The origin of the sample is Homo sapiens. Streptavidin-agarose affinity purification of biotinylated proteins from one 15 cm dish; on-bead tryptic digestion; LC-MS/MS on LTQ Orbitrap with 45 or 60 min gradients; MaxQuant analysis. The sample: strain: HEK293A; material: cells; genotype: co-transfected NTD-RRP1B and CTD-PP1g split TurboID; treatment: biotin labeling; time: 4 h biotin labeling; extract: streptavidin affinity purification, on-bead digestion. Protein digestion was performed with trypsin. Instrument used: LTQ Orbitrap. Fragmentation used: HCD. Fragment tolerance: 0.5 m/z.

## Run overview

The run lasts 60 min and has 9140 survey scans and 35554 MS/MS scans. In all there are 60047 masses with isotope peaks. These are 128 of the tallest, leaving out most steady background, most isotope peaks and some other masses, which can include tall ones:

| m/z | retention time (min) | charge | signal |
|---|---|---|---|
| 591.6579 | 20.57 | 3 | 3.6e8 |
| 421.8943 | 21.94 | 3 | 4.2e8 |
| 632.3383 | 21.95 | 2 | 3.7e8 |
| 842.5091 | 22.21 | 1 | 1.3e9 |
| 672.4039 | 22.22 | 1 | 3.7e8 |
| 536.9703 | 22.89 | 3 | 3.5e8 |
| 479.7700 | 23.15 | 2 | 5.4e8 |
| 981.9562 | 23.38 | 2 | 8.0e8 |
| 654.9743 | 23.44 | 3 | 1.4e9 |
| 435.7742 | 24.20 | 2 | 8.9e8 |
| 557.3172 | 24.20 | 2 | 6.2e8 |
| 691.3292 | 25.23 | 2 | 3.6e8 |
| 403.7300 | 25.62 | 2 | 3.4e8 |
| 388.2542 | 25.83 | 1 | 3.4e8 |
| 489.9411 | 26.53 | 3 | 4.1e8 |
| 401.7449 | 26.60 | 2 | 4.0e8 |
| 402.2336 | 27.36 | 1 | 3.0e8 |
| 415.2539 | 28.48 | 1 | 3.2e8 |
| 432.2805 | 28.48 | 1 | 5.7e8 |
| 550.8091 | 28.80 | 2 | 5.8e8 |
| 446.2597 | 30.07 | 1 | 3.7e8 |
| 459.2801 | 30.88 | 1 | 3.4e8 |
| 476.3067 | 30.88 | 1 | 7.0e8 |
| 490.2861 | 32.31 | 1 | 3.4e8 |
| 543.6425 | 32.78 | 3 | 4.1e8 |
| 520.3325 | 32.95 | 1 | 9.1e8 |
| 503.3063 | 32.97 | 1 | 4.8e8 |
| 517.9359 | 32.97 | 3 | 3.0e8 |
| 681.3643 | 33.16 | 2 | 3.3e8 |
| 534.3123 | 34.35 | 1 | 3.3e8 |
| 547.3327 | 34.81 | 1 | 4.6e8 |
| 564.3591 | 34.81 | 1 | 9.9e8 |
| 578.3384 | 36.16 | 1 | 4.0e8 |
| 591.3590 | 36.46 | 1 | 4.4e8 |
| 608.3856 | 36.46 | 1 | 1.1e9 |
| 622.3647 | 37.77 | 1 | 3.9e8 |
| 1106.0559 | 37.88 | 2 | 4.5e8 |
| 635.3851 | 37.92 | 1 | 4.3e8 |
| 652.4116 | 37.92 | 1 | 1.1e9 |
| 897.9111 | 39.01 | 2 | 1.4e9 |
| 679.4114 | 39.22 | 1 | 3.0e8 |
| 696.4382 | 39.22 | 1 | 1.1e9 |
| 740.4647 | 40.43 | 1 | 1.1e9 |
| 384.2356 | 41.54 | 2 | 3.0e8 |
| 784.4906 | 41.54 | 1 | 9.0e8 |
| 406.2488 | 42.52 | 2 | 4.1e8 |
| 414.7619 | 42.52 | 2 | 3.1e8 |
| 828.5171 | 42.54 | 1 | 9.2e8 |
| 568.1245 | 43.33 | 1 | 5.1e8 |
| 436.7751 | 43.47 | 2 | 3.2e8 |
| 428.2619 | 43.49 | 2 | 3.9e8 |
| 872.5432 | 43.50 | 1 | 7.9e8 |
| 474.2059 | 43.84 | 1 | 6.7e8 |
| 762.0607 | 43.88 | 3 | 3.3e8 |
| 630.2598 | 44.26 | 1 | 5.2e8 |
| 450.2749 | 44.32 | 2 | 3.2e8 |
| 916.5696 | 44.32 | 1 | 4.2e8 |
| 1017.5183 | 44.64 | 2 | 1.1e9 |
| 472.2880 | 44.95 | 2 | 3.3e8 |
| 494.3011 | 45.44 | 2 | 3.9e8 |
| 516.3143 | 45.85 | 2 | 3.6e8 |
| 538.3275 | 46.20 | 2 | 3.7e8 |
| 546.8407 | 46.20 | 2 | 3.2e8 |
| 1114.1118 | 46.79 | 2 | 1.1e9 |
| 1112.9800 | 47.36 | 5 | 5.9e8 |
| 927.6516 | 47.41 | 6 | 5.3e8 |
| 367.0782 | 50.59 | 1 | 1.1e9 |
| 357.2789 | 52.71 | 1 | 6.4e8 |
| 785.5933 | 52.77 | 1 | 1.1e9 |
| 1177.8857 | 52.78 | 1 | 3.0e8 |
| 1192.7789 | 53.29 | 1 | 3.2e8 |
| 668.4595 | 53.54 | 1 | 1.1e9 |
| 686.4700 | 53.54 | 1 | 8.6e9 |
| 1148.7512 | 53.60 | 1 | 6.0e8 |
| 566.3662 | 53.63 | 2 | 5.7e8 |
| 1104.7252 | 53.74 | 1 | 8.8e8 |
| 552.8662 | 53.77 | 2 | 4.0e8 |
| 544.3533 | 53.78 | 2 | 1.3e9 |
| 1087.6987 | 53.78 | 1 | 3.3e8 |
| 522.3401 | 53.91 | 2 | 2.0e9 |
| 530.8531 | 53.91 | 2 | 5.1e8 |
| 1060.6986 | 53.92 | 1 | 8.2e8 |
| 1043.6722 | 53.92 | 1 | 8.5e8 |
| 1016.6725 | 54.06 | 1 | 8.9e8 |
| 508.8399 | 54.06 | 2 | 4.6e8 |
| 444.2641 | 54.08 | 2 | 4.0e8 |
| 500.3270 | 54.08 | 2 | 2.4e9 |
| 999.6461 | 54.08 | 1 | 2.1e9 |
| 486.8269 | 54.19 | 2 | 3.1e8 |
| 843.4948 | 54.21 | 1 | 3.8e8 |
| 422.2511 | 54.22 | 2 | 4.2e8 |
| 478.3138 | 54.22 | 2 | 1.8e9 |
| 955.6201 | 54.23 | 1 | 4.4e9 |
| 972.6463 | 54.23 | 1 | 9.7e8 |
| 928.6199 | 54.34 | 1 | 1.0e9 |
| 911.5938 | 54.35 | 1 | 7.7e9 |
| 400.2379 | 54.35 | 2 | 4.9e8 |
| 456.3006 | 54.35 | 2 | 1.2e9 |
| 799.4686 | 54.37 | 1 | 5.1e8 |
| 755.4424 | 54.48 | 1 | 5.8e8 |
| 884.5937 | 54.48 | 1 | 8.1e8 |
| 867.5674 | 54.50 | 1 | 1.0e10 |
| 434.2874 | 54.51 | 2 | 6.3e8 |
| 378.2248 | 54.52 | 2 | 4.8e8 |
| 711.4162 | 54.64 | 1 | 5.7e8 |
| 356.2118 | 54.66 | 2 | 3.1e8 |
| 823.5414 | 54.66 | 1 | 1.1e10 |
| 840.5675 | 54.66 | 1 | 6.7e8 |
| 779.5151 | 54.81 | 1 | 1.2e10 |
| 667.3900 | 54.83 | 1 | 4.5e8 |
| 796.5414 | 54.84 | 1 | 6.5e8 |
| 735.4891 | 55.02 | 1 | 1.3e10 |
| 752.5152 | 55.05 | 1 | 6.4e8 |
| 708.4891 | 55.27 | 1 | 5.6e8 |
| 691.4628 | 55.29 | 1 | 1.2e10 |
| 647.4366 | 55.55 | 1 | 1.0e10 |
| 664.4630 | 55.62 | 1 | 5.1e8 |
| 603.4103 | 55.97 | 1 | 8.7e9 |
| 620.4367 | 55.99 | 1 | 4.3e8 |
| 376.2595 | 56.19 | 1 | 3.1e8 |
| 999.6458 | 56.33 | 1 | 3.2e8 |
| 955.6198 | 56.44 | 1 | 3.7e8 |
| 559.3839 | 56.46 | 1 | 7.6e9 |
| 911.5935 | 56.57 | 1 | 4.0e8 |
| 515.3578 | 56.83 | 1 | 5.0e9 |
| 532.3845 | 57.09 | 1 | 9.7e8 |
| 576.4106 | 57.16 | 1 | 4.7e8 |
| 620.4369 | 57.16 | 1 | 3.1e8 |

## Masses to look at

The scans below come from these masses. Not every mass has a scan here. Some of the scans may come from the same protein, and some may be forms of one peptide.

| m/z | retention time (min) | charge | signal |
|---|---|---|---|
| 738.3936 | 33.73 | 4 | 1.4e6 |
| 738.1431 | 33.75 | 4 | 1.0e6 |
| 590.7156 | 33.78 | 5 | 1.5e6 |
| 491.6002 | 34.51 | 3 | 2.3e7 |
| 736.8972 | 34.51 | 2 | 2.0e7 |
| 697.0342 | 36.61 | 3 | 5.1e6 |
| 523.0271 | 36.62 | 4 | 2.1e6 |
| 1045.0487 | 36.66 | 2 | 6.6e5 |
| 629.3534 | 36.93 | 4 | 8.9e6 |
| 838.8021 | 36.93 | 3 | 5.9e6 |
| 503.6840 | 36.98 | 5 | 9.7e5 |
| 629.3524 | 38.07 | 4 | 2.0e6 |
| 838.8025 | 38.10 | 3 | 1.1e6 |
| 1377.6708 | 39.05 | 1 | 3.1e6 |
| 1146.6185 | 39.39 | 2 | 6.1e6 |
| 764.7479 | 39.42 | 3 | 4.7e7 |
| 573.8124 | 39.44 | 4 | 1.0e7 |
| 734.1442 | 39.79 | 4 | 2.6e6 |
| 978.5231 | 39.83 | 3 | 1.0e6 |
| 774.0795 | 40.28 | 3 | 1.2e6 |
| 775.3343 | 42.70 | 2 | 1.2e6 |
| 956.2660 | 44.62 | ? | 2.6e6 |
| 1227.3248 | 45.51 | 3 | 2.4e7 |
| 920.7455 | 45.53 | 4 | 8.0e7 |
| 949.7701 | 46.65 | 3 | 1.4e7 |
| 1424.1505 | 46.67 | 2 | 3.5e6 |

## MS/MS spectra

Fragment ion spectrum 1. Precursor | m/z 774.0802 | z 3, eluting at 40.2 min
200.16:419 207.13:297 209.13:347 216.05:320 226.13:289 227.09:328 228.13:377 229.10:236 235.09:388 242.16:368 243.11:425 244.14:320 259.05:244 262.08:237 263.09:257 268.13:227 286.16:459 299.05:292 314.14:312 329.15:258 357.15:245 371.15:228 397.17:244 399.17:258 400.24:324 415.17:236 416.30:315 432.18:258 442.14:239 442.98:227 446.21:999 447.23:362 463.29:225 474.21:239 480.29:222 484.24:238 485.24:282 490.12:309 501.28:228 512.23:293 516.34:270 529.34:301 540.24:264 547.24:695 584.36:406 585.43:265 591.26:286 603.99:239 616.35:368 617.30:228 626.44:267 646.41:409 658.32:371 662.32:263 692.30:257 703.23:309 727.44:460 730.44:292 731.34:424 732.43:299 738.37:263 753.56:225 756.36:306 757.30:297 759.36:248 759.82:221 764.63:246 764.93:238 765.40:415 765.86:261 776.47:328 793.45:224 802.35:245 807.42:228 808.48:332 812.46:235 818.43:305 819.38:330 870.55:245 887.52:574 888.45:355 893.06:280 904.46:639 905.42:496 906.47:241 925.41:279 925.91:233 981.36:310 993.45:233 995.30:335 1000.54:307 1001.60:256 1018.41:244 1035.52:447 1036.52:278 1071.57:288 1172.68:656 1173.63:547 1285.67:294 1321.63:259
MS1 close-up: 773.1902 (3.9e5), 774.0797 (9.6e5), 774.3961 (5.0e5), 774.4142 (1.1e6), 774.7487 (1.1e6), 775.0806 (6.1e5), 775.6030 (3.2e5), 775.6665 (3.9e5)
Proposed sequence: KAYVEANQMLGDLIKVTPSS[Formyl]K, 80%; KAYVEANQMLGDLIKVTPS[Formyl]SK, 10%
Matched peaks, assuming the first: 262.08: y2, 446.21: y4, 547.24: y5, 646.41: y6, 887.52: y8, 1000.54: y9, 1172.68: y11, 1285.67: y12, 200.16: b2, 591.26: b5, 662.32: b6, 776.47: b7, 904.46: b8, 1035.52: b9, 658.32: b18 3+, 870.55: y8-NH3, 759.36: b7-NH3, 447.23: y4 13C, 888.45: y8 13C, 1036.52: b9 13C, 1173.63: y11 13C

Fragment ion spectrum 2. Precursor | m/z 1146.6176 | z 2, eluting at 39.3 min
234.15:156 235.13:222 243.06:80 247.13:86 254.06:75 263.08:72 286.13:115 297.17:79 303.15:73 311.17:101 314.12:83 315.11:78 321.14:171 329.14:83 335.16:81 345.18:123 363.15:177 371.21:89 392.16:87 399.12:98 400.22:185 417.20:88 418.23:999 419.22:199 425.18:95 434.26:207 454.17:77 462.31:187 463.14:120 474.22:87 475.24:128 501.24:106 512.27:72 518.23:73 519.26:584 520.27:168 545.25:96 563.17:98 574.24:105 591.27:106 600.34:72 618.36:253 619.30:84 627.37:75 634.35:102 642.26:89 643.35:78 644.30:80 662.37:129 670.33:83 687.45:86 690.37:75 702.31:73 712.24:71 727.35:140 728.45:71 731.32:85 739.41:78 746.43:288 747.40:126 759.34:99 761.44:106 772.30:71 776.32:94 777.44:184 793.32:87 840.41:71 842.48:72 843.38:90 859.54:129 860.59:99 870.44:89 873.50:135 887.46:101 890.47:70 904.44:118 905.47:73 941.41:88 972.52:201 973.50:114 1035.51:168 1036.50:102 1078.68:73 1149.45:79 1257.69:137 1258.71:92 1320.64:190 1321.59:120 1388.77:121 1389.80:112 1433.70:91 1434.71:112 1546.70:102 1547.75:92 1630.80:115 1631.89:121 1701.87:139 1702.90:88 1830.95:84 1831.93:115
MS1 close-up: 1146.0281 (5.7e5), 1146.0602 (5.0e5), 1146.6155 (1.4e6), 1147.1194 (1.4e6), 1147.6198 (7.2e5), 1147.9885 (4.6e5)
Proposed sequence: KAYVEANQMLGDLIKVTPSSK, 99%
Matched peaks: 234.15: y2, 321.14: y3, 418.23: y4, 519.26: y5, 618.36: y6, 746.43: y7, 859.54: y8, 972.52: y9, 1257.69: y12, 1388.77: y13, 1630.80: y15, 1701.87: y16, 1830.95: y17, 363.15: b3, 462.31: b4, 591.27: b5, 662.37: b6, 776.32: b7, 904.44: b8, 1035.51: b9, 1320.64: b12, 1433.70: b13, 1546.70: b14, 303.15: y3-H2O, 400.22: y4-H2O, 501.24: y5-H2O, 600.34: y6-H2O, 345.18: b3-H2O, 574.24: b5-NH3, 644.30: b6-H2O, 759.34: b7-NH3, 887.46: b8-NH3, 335.16: a3, 434.26: a4, 634.35: a6, 419.22: y4 13C, 520.27: y5 13C, 619.30: y6 13C, 747.40: y7 13C, 905.47: b8 13C, 973.50: y9 13C, 1036.50: b9 13C, 1258.71: y12 13C, 1321.59: b12 13C, 1389.80: y13 13C, 1547.75: b14 13C, 1631.89: y15 13C, 1702.90: y16 13C, 1831.93: y17 13C

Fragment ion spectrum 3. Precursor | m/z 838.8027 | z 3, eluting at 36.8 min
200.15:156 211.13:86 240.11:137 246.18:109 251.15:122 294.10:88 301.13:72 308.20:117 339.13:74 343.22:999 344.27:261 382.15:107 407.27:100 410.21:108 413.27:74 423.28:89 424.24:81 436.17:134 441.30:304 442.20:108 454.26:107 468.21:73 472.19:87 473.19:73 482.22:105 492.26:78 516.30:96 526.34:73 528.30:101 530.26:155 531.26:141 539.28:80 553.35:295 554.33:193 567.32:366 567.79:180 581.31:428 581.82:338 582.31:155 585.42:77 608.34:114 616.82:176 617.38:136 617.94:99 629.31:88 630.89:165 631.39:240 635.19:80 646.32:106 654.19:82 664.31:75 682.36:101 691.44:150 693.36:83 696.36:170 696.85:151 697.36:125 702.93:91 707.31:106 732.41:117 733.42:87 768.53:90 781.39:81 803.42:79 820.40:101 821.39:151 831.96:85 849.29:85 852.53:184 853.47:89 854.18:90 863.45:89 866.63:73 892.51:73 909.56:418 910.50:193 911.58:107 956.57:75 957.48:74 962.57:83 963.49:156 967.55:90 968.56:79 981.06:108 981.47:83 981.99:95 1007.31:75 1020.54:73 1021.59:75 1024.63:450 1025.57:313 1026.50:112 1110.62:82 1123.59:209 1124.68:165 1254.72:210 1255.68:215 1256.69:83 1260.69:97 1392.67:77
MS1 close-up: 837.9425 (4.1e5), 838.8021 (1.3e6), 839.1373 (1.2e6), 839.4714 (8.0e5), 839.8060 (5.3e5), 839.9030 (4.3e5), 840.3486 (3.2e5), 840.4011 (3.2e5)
Proposed sequence: AQKLLHYLGHVMVN[Deamidated]GPTTPIPVK, 98%
Matched peaks: 246.18: y2, 343.22: y3, 553.35: y5, 852.53: y8, 909.56: y9, 1123.59: y11, 1254.72: y12, 981.06: y18 2+, 200.15: b2, 441.30: b4, 691.44: b6, 967.55: b8, 581.31: b10 2+, 1260.69: b11, 630.89: b11 2+, 696.36: b12 2+, 803.42: b14 2+, 831.96: b15 2+, 892.51: y9-NH3, 423.28: b4-H2O, 413.27: a4, 526.34: a5, 1024.63: y10 or b9, 442.20: b4 13C, 853.47: y8 13C, 910.50: y9 13C, 1124.68: y11 13C

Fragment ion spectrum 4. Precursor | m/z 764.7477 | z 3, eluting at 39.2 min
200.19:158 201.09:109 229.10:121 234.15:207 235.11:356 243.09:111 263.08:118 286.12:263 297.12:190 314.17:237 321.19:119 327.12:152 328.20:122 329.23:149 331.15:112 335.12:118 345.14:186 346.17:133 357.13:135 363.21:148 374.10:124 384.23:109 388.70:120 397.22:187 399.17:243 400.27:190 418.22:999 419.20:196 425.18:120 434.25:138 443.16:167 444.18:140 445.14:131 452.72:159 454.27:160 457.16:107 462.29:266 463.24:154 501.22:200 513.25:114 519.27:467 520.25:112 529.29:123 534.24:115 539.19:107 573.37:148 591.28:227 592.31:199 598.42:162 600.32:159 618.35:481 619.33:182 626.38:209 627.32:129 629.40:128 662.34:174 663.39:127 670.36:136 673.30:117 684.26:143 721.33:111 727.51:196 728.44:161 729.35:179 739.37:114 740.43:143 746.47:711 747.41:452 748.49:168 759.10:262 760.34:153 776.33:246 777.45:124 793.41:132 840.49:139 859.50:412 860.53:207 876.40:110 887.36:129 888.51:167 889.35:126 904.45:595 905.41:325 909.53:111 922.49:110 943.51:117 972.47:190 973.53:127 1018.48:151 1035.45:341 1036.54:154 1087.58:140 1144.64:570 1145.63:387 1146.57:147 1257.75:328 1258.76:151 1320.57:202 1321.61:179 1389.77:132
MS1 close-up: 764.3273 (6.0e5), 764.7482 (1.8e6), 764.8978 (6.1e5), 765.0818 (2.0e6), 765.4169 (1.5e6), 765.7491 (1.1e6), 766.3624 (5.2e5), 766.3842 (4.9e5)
The same neutral mass as scan 2, at another charge and at about the same time. Shared peaks include scan 2's y3, y4, y5, y6, y7, y8, y9 and y12.
Proposed sequence: KAYVEANQMLGDLIKVTPSSK, 99%
Matched peaks: 234.15: y2, 321.19: y3, 418.22: y4, 519.27: y5, 618.35: y6, 746.47: y7, 859.50: y8, 972.47: y9, 1087.58: y10, 1144.64: y11, 1257.75: y12, 629.40: y12 2+, 200.19: b2, 363.21: b3, 462.29: b4, 591.28: b5, 662.34: b6, 776.33: b7, 388.70: b7 2+, 904.45: b8, 452.72: b8 2+, 1035.45: b9, 1320.57: b12, 501.22: y5-H2O, 600.32: y6-H2O, 345.14: b3-H2O, 1018.48: b9-NH3, 434.25: a4, 419.20: y4 13C, 520.25: y5 13C, 619.33: y6 13C, 777.45: b7 13C, 860.53: y8 13C, 905.41: b8 13C, 973.53: y9 13C, 1036.54: b9 13C, 1145.63: y11 13C, 1258.76: y12 13C, 1321.61: b12 13C

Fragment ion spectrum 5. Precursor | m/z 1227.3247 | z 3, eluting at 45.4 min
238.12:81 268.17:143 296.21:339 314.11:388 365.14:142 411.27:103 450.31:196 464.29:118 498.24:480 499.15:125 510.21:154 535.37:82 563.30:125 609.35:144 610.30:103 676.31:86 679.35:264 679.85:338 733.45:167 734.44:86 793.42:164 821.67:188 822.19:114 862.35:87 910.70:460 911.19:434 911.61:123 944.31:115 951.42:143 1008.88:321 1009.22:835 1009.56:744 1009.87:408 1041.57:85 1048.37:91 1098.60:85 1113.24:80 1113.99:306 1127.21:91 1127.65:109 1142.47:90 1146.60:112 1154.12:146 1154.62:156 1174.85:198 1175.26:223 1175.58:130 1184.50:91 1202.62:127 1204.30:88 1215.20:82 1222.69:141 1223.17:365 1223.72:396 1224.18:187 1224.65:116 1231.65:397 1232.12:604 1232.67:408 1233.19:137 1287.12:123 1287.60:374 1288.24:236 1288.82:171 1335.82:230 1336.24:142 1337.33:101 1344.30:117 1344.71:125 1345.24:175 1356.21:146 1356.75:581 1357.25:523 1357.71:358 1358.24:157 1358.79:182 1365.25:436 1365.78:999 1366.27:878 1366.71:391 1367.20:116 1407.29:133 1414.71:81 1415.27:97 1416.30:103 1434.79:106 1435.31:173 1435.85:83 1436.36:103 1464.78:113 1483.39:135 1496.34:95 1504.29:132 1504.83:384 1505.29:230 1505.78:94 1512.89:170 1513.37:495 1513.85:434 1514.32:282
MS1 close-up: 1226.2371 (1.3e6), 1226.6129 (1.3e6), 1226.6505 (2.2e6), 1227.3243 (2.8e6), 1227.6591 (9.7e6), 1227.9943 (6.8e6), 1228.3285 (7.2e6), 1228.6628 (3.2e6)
Proposed sequence: ASPSPTDPVVPAVPIGPPPAGFRDILLREGPEGFAR, 90%
Matched peaks: 450.31: y4, 676.31: y6, 733.45: y7, 862.35: y8, 1232.12: y23 2+, 821.67: y23 3+, 1365.25: y26 2+, 910.70: y26 3+, 1415.27: y27 2+, 1512.89: y29 2+, 1009.22: y29 3+, 1142.47: y33 3+, 951.42: b10, 1048.37: b11, 238.12: b3-H2O, 734.44: y7 13C

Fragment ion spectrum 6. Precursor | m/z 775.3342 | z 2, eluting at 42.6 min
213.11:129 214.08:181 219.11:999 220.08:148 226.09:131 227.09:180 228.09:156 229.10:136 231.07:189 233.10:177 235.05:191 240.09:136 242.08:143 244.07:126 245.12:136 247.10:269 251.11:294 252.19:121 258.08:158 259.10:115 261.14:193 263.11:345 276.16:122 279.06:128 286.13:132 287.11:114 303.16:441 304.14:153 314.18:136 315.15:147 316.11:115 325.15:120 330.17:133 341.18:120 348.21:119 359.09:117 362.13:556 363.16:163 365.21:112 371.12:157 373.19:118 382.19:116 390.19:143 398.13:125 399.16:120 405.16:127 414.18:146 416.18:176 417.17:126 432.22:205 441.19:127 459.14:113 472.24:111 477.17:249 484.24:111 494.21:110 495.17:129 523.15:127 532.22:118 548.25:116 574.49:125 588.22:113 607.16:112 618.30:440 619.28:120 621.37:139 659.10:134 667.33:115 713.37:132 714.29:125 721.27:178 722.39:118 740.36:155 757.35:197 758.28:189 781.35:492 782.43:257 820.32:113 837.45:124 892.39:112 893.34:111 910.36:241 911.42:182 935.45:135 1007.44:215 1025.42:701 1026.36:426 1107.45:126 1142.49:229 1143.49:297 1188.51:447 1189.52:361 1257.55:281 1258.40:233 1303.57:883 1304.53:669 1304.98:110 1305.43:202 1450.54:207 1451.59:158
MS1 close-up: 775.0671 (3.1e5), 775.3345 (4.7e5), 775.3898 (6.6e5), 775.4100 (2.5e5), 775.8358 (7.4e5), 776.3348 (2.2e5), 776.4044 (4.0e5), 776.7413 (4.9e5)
Proposed sequence: VFDYS[Formyl]EYWEGAR, 90%
Matched peaks: 303.16: y3, 432.22: y4, 618.30: y5, 781.35: y6, 910.36: y7, 1025.42: y8, 1188.51: y9, 1303.57: y10, 1450.54: y11, 247.10: b2, 362.13: b3, 286.13: y3-NH3, 414.18: y4-H2O, 892.39: y7-H2O, 1007.44: y8-H2O, 219.11: a2, 363.16: b3 13C, 619.28: y5 13C, 782.43: y6 13C, 1026.36: y8 13C, 1189.52: y9 13C, 1451.59: y11 13C

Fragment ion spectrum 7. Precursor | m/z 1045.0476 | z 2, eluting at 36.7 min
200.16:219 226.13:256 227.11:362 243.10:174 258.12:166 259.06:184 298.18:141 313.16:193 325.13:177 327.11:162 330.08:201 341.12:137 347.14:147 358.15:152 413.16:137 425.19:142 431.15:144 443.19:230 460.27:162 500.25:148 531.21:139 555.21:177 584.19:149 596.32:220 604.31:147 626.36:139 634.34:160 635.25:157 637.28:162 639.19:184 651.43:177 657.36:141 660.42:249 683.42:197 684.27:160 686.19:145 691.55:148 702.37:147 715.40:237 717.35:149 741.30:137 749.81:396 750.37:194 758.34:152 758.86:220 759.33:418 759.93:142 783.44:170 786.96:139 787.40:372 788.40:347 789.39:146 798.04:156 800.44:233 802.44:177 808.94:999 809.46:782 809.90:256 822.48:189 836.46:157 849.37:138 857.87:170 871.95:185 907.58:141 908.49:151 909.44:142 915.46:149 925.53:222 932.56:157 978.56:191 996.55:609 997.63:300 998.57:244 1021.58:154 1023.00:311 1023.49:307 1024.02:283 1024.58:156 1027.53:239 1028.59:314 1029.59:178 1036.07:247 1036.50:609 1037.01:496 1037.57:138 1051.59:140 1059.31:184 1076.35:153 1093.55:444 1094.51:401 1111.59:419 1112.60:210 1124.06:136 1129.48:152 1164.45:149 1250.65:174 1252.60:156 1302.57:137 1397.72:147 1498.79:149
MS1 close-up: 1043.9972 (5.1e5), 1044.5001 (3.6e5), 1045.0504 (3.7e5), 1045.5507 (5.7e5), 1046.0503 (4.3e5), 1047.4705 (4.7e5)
Proposed sequence: LLMDTTFRDAHQSLLATR, 99%
Matched peaks: 347.14: y3, 460.27: y4, 660.42: y6, 925.53: y8, 996.55: y9, 1111.59: y10, 634.34: y11 2+, 808.94: y14 2+, 227.11: b2, 358.15: b3, 822.48: b7, 1093.55: b9, 759.33: b13 2+, 258.12: y2-H2O, 908.49: y8-NH3, 1250.65: y11-NH3, 1397.72: y12-NH3, 657.36: b6-H2O, 907.58: b16 2+ or y8-H2O, 978.56: b8 or y9-H2O, 1498.79: y13-NH3 or b13-H2O, 1036.50: precursor-H2O 2+, 1037.01: precursor-NH3 2+, 997.63: y9 13C, 1112.60: y10 13C

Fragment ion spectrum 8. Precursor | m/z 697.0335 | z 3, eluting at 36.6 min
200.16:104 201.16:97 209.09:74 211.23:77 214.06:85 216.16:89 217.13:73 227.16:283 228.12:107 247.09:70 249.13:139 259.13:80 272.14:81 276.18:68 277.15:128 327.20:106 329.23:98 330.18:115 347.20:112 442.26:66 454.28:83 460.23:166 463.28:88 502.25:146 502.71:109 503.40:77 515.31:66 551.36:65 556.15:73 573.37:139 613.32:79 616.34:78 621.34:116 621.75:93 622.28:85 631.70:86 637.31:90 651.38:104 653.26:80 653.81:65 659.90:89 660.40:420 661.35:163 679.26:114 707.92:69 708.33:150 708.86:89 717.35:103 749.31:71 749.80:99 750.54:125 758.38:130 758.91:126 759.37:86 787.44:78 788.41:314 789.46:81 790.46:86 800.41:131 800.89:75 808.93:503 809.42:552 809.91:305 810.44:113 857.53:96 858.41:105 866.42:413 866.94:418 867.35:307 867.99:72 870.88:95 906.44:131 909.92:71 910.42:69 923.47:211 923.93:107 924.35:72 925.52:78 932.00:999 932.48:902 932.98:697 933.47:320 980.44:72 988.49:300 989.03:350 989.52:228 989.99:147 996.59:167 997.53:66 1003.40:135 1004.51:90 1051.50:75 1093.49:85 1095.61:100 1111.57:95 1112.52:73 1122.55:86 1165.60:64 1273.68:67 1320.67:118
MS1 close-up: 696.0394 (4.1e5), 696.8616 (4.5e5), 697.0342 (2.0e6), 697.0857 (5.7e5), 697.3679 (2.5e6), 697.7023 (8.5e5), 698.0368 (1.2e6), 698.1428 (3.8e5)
The same neutral mass as scan 7, in a different charge state and at about the same time. Shared peaks include scan 7's b9, y3, y4, y6, y8, y9, y10 and y14 2+.
Proposed sequence: LLMDTTFRDAHQSLLATR, 99%
Matched peaks: 276.18: y2, 347.20: y3, 460.23: y4, 573.37: y5, 660.40: y6, 788.41: y7, 925.52: y8, 463.28: y8 2+, 996.59: y9, 1111.57: y10, 708.33: y12 2+, 758.38: y13 2+, 809.42: y14 2+, 866.94: y15 2+, 932.00: y16 2+, 988.49: y17 2+, 227.16: b2, 1093.49: b9, 651.38: b11 2+, 259.13: y2-NH3, 329.23: y3-H2O, 442.26: y4-H2O, 209.09: b2-H2O, 330.18: a3 or y3-NH3, 661.35: y6 13C, 789.46: y7 13C, 997.53: y9 13C, 1112.52: y10 13C

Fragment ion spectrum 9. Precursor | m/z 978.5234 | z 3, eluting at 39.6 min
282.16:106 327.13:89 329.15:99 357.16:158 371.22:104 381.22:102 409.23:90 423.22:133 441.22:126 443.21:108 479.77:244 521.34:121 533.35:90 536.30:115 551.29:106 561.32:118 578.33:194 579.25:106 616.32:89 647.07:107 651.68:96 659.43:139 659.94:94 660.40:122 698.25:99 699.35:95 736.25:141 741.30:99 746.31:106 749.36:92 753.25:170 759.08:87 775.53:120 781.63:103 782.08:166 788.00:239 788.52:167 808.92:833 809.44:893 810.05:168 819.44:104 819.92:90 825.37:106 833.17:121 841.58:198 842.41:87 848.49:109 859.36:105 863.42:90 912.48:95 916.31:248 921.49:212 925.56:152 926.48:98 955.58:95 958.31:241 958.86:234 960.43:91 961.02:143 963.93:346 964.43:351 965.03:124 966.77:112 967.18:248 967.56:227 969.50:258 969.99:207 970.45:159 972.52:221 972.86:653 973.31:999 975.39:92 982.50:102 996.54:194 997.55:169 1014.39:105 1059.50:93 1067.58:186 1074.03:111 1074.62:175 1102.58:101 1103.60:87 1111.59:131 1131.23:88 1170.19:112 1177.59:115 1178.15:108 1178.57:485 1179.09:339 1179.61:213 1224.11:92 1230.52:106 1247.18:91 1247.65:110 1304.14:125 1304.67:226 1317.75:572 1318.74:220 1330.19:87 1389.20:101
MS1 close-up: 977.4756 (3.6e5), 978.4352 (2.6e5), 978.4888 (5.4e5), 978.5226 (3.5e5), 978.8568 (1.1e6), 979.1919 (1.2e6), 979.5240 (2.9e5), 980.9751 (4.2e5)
Relative to scan 7, this peptide measures about 844.47 Da heavier. Shared peaks include that scan's y8, y9, y10 and y14 2+.
Proposed sequence: AVRNHPGLLLMDTTFRDAHQSLLATR, 99%
Matched peaks: 788.52: y7, 925.56: y8, 996.54: y9, 1111.59: y10, 808.92: y14 2+, 1178.57: y21 2+, 1247.18: y22 2+, 1304.14: y23 2+, 327.13: b3, 441.22: b4, 578.33: b5, 1317.75: b12, 969.50: b17 2+, 561.32: b5-NH3, 423.22: b4-H2O or b8 2+, 659.43: b12 2+ or y17 3+, 972.86: precursor-H2O 3+, 926.48: y8 13C, 1318.74: b12 13C

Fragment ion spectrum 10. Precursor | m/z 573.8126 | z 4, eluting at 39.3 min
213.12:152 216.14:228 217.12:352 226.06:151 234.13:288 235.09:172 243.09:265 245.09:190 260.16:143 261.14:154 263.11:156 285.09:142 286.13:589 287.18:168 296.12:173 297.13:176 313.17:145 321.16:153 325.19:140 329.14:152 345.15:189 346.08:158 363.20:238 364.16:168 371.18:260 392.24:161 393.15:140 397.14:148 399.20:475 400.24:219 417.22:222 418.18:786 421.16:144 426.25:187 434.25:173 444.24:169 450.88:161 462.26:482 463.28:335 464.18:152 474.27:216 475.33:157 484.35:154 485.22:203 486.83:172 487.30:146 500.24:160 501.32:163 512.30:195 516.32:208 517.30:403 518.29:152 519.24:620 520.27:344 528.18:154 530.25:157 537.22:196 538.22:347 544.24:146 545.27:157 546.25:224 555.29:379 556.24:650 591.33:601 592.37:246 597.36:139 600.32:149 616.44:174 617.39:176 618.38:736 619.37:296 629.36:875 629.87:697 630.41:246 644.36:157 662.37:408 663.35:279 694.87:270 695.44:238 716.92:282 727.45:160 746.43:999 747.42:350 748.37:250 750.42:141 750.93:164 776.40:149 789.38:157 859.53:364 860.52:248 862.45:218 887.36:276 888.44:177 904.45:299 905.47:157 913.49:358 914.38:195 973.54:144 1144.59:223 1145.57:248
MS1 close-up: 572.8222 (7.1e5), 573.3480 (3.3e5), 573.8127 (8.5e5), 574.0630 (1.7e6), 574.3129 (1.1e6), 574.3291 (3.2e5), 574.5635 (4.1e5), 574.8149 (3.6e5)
The same neutral mass as scan 4, in a different charge state and at about the same time. Recurring here: scan 4's y3, y4, y5, y6, y7, y8, y11 and y12 2+.
Proposed sequence: KAYVEANQMLGDLIKVTPSSK, 99%
Matched peaks: 234.13: y2, 321.16: y3, 418.18: y4, 519.24: y5, 618.38: y6, 746.43: y7, 859.53: y8, 1144.59: y11, 629.36: y12 2+, 694.87: y13 2+, 363.20: b3, 462.26: b4, 591.33: b5, 296.12: b5 2+, 662.37: b6, 776.40: b7, 904.45: b8, 216.14: y2-H2O, 217.12: y2-NH3, 600.32: y6-H2O, 345.15: b3-H2O, 444.24: b4-H2O, 592.37: b5 13C, 619.37: y6 13C, 747.42: y7 13C, 860.52: y8 13C, 905.47: b8 13C

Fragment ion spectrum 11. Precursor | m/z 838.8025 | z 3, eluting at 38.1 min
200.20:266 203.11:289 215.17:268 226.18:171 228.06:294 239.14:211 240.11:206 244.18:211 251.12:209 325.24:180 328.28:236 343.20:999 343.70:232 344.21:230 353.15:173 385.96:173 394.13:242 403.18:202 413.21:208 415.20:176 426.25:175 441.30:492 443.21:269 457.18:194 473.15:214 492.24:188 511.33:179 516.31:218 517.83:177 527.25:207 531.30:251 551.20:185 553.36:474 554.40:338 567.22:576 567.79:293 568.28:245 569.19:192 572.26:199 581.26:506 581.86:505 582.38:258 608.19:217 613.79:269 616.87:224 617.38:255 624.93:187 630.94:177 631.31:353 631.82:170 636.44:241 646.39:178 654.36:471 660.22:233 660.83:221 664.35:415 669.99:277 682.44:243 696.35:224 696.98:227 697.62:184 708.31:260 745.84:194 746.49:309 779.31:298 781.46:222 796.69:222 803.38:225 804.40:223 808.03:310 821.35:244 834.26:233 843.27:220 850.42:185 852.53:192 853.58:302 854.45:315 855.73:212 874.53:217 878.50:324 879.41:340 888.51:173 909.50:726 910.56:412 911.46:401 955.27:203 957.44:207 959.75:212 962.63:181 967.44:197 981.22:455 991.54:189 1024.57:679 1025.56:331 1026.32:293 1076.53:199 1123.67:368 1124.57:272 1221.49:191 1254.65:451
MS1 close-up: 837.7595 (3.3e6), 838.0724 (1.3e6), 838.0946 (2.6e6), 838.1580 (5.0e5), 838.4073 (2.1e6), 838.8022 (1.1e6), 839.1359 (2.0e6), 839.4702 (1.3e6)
The same precursor as scan 3. Shared peaks include that scan's b14 2+, y3, y5, y8, y9, y11, y12 and y18 2+.
Proposed sequence: AQKLLHYLGHVMVN[Deamidated]GPTTPIPVK, 98%
Matched peaks: 343.20: y3, 553.36: y5, 654.36: y6, 852.53: y8, 909.50: y9, 1123.67: y11, 1254.65: y12, 981.22: y18 2+, 441.30: b4, 854.45: b7, 581.26: b10 2+, 631.31: b11 2+, 696.35: b12 2+, 803.38: b14 2+, 325.24: y3-H2O, 745.84: y14 2+ or b13 2+, 1024.57: y10 or b9, 910.56: y9 13C, 1124.57: y11 13C

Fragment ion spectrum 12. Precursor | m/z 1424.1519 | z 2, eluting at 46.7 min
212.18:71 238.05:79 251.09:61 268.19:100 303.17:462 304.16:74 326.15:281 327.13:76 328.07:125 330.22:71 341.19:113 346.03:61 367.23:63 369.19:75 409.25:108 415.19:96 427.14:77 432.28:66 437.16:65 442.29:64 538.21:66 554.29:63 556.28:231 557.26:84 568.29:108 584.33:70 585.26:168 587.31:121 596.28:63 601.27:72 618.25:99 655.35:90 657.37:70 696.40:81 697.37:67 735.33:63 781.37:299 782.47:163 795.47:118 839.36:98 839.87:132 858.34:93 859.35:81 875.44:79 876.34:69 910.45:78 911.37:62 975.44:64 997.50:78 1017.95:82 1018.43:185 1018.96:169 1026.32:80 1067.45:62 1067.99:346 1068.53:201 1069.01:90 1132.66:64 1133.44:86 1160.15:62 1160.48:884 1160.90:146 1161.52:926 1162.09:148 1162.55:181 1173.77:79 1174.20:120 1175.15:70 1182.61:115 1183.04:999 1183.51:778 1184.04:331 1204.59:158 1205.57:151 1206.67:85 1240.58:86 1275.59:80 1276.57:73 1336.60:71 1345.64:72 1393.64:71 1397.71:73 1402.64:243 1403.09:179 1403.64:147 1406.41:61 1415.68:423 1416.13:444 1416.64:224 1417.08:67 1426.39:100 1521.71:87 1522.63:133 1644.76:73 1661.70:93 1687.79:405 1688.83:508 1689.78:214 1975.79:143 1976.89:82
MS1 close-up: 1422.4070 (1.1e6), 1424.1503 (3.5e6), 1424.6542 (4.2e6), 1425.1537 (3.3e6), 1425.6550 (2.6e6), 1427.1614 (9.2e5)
Compared with scan 6, the neutral mass is about 1297.64 Da heavier. Shared peaks include that scan's y3, y4, y5 and y6.
Proposed sequence: GTPLDTEVPMERVFDYSEYWEGAR, 99%
Matched peaks: 303.17: y3, 432.28: y4, 618.25: y5, 781.37: y6, 997.50: y8, 1160.48: y9, 1275.59: y10, 1521.71: y12, 839.87: y13 2+, 1018.43: y16 2+, 1067.45: y17 2+, 1182.61: y19 2+, 369.19: b4, 585.26: b6, 1687.79: b15, 415.19: y4-NH3, 601.27: y5-NH3, 238.05: b3-H2O, 568.29: b6-NH3, 696.40: b7-H2O, 795.47: b8-H2O, 341.19: a4, 1397.71: a13, 1416.13: precursor-NH3 2+, 782.47: y6 13C, 1276.57: y10 13C, 1688.83: b15 13C

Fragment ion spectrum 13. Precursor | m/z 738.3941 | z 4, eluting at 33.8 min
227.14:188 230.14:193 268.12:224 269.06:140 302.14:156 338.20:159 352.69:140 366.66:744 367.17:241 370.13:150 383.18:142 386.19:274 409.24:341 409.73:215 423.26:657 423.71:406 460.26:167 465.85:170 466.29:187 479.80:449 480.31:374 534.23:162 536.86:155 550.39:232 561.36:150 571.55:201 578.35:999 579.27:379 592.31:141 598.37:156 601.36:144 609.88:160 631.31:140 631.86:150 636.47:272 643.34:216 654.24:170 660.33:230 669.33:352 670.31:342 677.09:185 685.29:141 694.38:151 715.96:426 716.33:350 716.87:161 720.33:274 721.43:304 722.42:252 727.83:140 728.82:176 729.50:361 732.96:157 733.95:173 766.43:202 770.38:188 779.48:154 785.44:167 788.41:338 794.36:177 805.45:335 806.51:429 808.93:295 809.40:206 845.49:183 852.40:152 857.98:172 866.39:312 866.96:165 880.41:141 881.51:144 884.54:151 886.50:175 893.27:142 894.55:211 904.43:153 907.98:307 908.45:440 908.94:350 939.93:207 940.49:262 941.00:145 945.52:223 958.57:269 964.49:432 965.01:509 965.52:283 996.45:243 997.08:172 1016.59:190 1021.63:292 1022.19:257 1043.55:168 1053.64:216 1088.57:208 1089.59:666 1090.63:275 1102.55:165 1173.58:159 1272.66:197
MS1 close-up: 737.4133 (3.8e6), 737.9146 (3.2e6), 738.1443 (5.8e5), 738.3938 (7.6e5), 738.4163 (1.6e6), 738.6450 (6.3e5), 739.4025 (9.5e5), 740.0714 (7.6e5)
Proposed sequence: AVRNHPGLLLM[Oxidation]DTTFRDAHQSLLATR isolated at M+1, 99%
Matched peaks: 460.26: y4, 660.33: y6, 788.41: y7, 808.93: y14 2+, 866.39: y15 2+, 939.93: y16 2+, 578.35: b5, 338.20: b6 2+, 366.66: b7 2+, 845.49: b8, 423.71: b8 2+, 958.57: b9, 479.80: b9 2+, 609.88: b11 2+, 721.43: b19 3+, 643.34: y6-NH3, 996.45: y9 or y17 2+, 733.95: precursor-H2O 4+, 579.27: b5 13C

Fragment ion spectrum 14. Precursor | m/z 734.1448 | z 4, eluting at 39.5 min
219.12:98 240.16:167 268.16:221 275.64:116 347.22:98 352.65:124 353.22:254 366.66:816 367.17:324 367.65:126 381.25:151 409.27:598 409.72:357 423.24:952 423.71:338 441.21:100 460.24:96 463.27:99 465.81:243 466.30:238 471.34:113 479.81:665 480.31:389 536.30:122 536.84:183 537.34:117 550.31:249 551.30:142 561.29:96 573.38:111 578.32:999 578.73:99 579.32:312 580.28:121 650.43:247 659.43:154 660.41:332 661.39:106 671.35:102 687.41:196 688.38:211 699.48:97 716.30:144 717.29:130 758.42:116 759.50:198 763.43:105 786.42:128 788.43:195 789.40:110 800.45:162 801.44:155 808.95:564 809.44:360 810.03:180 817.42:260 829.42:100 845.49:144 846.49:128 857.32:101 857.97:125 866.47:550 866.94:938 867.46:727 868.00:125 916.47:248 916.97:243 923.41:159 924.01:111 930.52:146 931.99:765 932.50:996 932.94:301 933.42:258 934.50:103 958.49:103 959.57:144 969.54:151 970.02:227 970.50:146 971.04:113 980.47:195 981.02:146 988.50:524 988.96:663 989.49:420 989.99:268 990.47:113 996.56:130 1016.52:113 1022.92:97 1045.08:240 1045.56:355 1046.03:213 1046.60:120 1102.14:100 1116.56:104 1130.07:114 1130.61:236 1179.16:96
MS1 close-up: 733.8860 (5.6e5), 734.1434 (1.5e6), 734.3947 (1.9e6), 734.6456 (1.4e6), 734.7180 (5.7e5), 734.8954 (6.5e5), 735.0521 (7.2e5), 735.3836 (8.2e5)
The same neutral mass as scan 9, in a different charge state and at about the same time. Recurring here: that scan's b4, b5, b17 2+, y7, y9 and y14 2+.
Proposed sequence: AVRNHPGLLLMDTTFRDAHQSLLATR, 99%
Matched peaks: 347.22: y3, 460.24: y4, 573.38: y5, 660.41: y6, 788.43: y7, 996.56: y9, 758.42: y13 2+, 808.95: y14 2+, 866.94: y15 2+, 931.99: y16 2+, 988.96: y17 2+, 1045.08: y18 2+, 1130.07: y20 2+, 441.21: b4, 578.32: b5, 366.66: b7 2+, 845.49: b8, 958.49: b9, 479.81: b9 2+, 536.30: b10 2+, 969.54: b17 2+, 561.29: b5-NH3, 423.24: b8 2+ or b4-H2O, 659.43: b12 2+ or y17 3+, 661.39: y6 13C, 789.40: y7 13C

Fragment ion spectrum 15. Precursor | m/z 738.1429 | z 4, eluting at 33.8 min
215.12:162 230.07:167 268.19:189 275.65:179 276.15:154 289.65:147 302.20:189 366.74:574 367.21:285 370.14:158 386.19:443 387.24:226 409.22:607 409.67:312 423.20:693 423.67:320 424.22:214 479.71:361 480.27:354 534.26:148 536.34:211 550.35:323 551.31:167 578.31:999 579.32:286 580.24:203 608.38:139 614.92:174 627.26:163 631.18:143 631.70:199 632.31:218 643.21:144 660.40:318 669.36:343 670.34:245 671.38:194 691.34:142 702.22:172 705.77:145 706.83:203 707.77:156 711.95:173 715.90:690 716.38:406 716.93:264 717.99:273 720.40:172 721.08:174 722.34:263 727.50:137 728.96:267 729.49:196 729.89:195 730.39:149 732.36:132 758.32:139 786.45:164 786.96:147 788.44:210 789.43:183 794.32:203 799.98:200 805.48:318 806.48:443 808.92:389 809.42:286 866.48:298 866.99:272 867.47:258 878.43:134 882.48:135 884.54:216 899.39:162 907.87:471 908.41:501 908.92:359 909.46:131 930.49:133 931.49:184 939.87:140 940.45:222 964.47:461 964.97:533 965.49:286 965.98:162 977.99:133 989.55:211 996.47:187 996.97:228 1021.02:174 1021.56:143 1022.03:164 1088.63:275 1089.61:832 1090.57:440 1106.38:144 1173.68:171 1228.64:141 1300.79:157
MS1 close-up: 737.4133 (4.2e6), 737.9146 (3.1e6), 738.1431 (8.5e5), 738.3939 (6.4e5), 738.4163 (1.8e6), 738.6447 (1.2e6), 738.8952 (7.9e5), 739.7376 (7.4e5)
Against scan 14, the neutral mass is about 15.99 Da heavier. Shared peaks include that scan's b5, b7 2+, b9 2+, b10 2+, y6, y7, y14 2+ and y15 2+. Moved by the same mass, divided by the ion's charge: scan 14's y16 2+ to 939.87.
Proposed sequence: AVRNHPGLLLM[Oxidation]DTTFRDAHQSLLATR, 99%
Matched peaks: 276.15: y2, 660.40: y6, 788.44: y7, 808.92: y14 2+, 866.48: y15 2+, 939.87: y16 2+, 578.31: b5, 289.65: b5 2+, 732.36: b7, 366.74: b7 2+, 479.71: b9 2+, 536.34: b10 2+, 717.99: b13 2+, 423.20: b8 2+ or b4-H2O, 996.47: y9 or y17 2+, 579.32: b5 13C

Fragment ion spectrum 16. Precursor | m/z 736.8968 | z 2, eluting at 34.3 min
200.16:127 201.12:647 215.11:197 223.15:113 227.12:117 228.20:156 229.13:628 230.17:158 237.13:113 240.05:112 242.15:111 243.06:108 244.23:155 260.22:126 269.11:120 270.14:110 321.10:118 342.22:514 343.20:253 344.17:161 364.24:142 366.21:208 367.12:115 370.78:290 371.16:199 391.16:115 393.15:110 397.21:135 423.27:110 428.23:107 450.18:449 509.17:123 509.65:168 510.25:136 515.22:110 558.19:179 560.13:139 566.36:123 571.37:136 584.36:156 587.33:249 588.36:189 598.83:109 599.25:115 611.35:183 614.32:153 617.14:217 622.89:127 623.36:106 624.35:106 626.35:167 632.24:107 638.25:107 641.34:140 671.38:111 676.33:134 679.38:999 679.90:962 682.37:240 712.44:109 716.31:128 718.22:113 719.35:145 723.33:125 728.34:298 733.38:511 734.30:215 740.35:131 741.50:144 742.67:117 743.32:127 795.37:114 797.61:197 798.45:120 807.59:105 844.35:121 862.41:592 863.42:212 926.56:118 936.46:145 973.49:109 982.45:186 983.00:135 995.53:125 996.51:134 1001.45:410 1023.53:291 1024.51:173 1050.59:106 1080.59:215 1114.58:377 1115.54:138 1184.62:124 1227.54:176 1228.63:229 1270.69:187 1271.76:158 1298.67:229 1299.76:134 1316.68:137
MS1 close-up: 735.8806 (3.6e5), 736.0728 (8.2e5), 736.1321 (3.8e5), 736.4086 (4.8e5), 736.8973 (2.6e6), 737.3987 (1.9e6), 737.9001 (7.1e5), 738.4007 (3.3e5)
Against scan 5, this peptide measures about 2207.17 Da lighter. Recurring here: that scan's y4, y6, y7 and y8.
Proposed sequence: DILLREGPEGFAR, 99%
Matched peaks: 393.15: y3, 450.18: y4, 676.33: y6, 733.38: y7, 862.41: y8, 566.36: y10 2+, 622.89: y11 2+, 679.38: y12 2+, 229.13: b2, 342.22: b3, 611.35: b5, 740.35: b6, 1023.53: b9, 1080.59: b10, 1298.67: b12, 228.20: y2-H2O, 716.31: y7-NH3, 844.35: y8-H2O, 1001.45: y9-NH3, 1114.58: y10-NH3, 201.12: a2, 734.30: y7 13C, 863.42: y8 13C, 1024.51: b9 13C, 1115.54: y10-NH3 13C, 1299.76: b12 13C

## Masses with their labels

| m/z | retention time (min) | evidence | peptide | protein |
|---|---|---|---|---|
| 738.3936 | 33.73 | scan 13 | AVRNHPGLLLM[Oxidation]DTTFRDAHQSLLATR isolated at M+1 | PC |
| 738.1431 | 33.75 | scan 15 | AVRNHPGLLLM[Oxidation]DTTFRDAHQSLLATR | PC |
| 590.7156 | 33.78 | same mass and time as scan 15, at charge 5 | AVRNHPGLLLM[Oxidation]DTTFRDAHQSLLATR | PC |
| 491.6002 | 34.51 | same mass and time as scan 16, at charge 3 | DILLREGPEGFAR | PC |
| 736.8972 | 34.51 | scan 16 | DILLREGPEGFAR | PC |
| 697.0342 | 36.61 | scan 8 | LLMDTTFRDAHQSLLATR | PC |
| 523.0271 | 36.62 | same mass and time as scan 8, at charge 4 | LLMDTTFRDAHQSLLATR | PC |
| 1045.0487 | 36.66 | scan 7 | LLMDTTFRDAHQSLLATR | PC |
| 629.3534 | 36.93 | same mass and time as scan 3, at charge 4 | AQKLLHYLGHVMVN[Deamidated]GPTTPIPVK | PC |
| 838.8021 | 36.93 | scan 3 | AQKLLHYLGHVMVN[Deamidated]GPTTPIPVK | PC |
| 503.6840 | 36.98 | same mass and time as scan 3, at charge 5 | AQKLLHYLGHVMVN[Deamidated]GPTTPIPVK | PC |
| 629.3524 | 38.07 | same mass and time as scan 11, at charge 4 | AQKLLHYLGHVMVN[Deamidated]GPTTPIPVK | PC |
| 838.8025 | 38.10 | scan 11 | AQKLLHYLGHVMVN[Deamidated]GPTTPIPVK | PC |
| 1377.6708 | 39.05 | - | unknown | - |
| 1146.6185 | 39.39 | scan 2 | KAYVEANQMLGDLIKVTPSSK | PC |
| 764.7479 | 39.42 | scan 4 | KAYVEANQMLGDLIKVTPSSK | PC |
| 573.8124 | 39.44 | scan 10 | KAYVEANQMLGDLIKVTPSSK | PC |
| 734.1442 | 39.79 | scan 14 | AVRNHPGLLLMDTTFRDAHQSLLATR | PC |
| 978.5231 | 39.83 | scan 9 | AVRNHPGLLLMDTTFRDAHQSLLATR | PC |
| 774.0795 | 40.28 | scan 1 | KAYVEANQMLGDLIKVTPSS[Formyl]K (site uncertain) | PC |
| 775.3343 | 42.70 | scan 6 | VFDYS[Formyl]EYWEGAR | PC |
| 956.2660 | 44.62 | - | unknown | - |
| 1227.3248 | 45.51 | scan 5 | ASPSPTDPVVPAVPIGPPPAGFRDILLREGPEGFAR | PC |
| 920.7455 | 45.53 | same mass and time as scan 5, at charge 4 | ASPSPTDPVVPAVPIGPPPAGFRDILLREGPEGFAR | PC |
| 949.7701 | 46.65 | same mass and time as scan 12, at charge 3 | GTPLDTEVPMERVFDYSEYWEGAR | PC |
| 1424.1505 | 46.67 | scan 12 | GTPLDTEVPMERVFDYSEYWEGAR | PC |

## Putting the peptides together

- Scans 1, 2, 3, 4, 5, 6, 7, 8, 9, 10, 11, 12, 13, 14, 15 and 16: 8 peptides of Pyruvate carboxylase, mitochondrial (PC, P11498). These scans cover residues 497-581, 819-842 and 892-912 of its 1178 residues.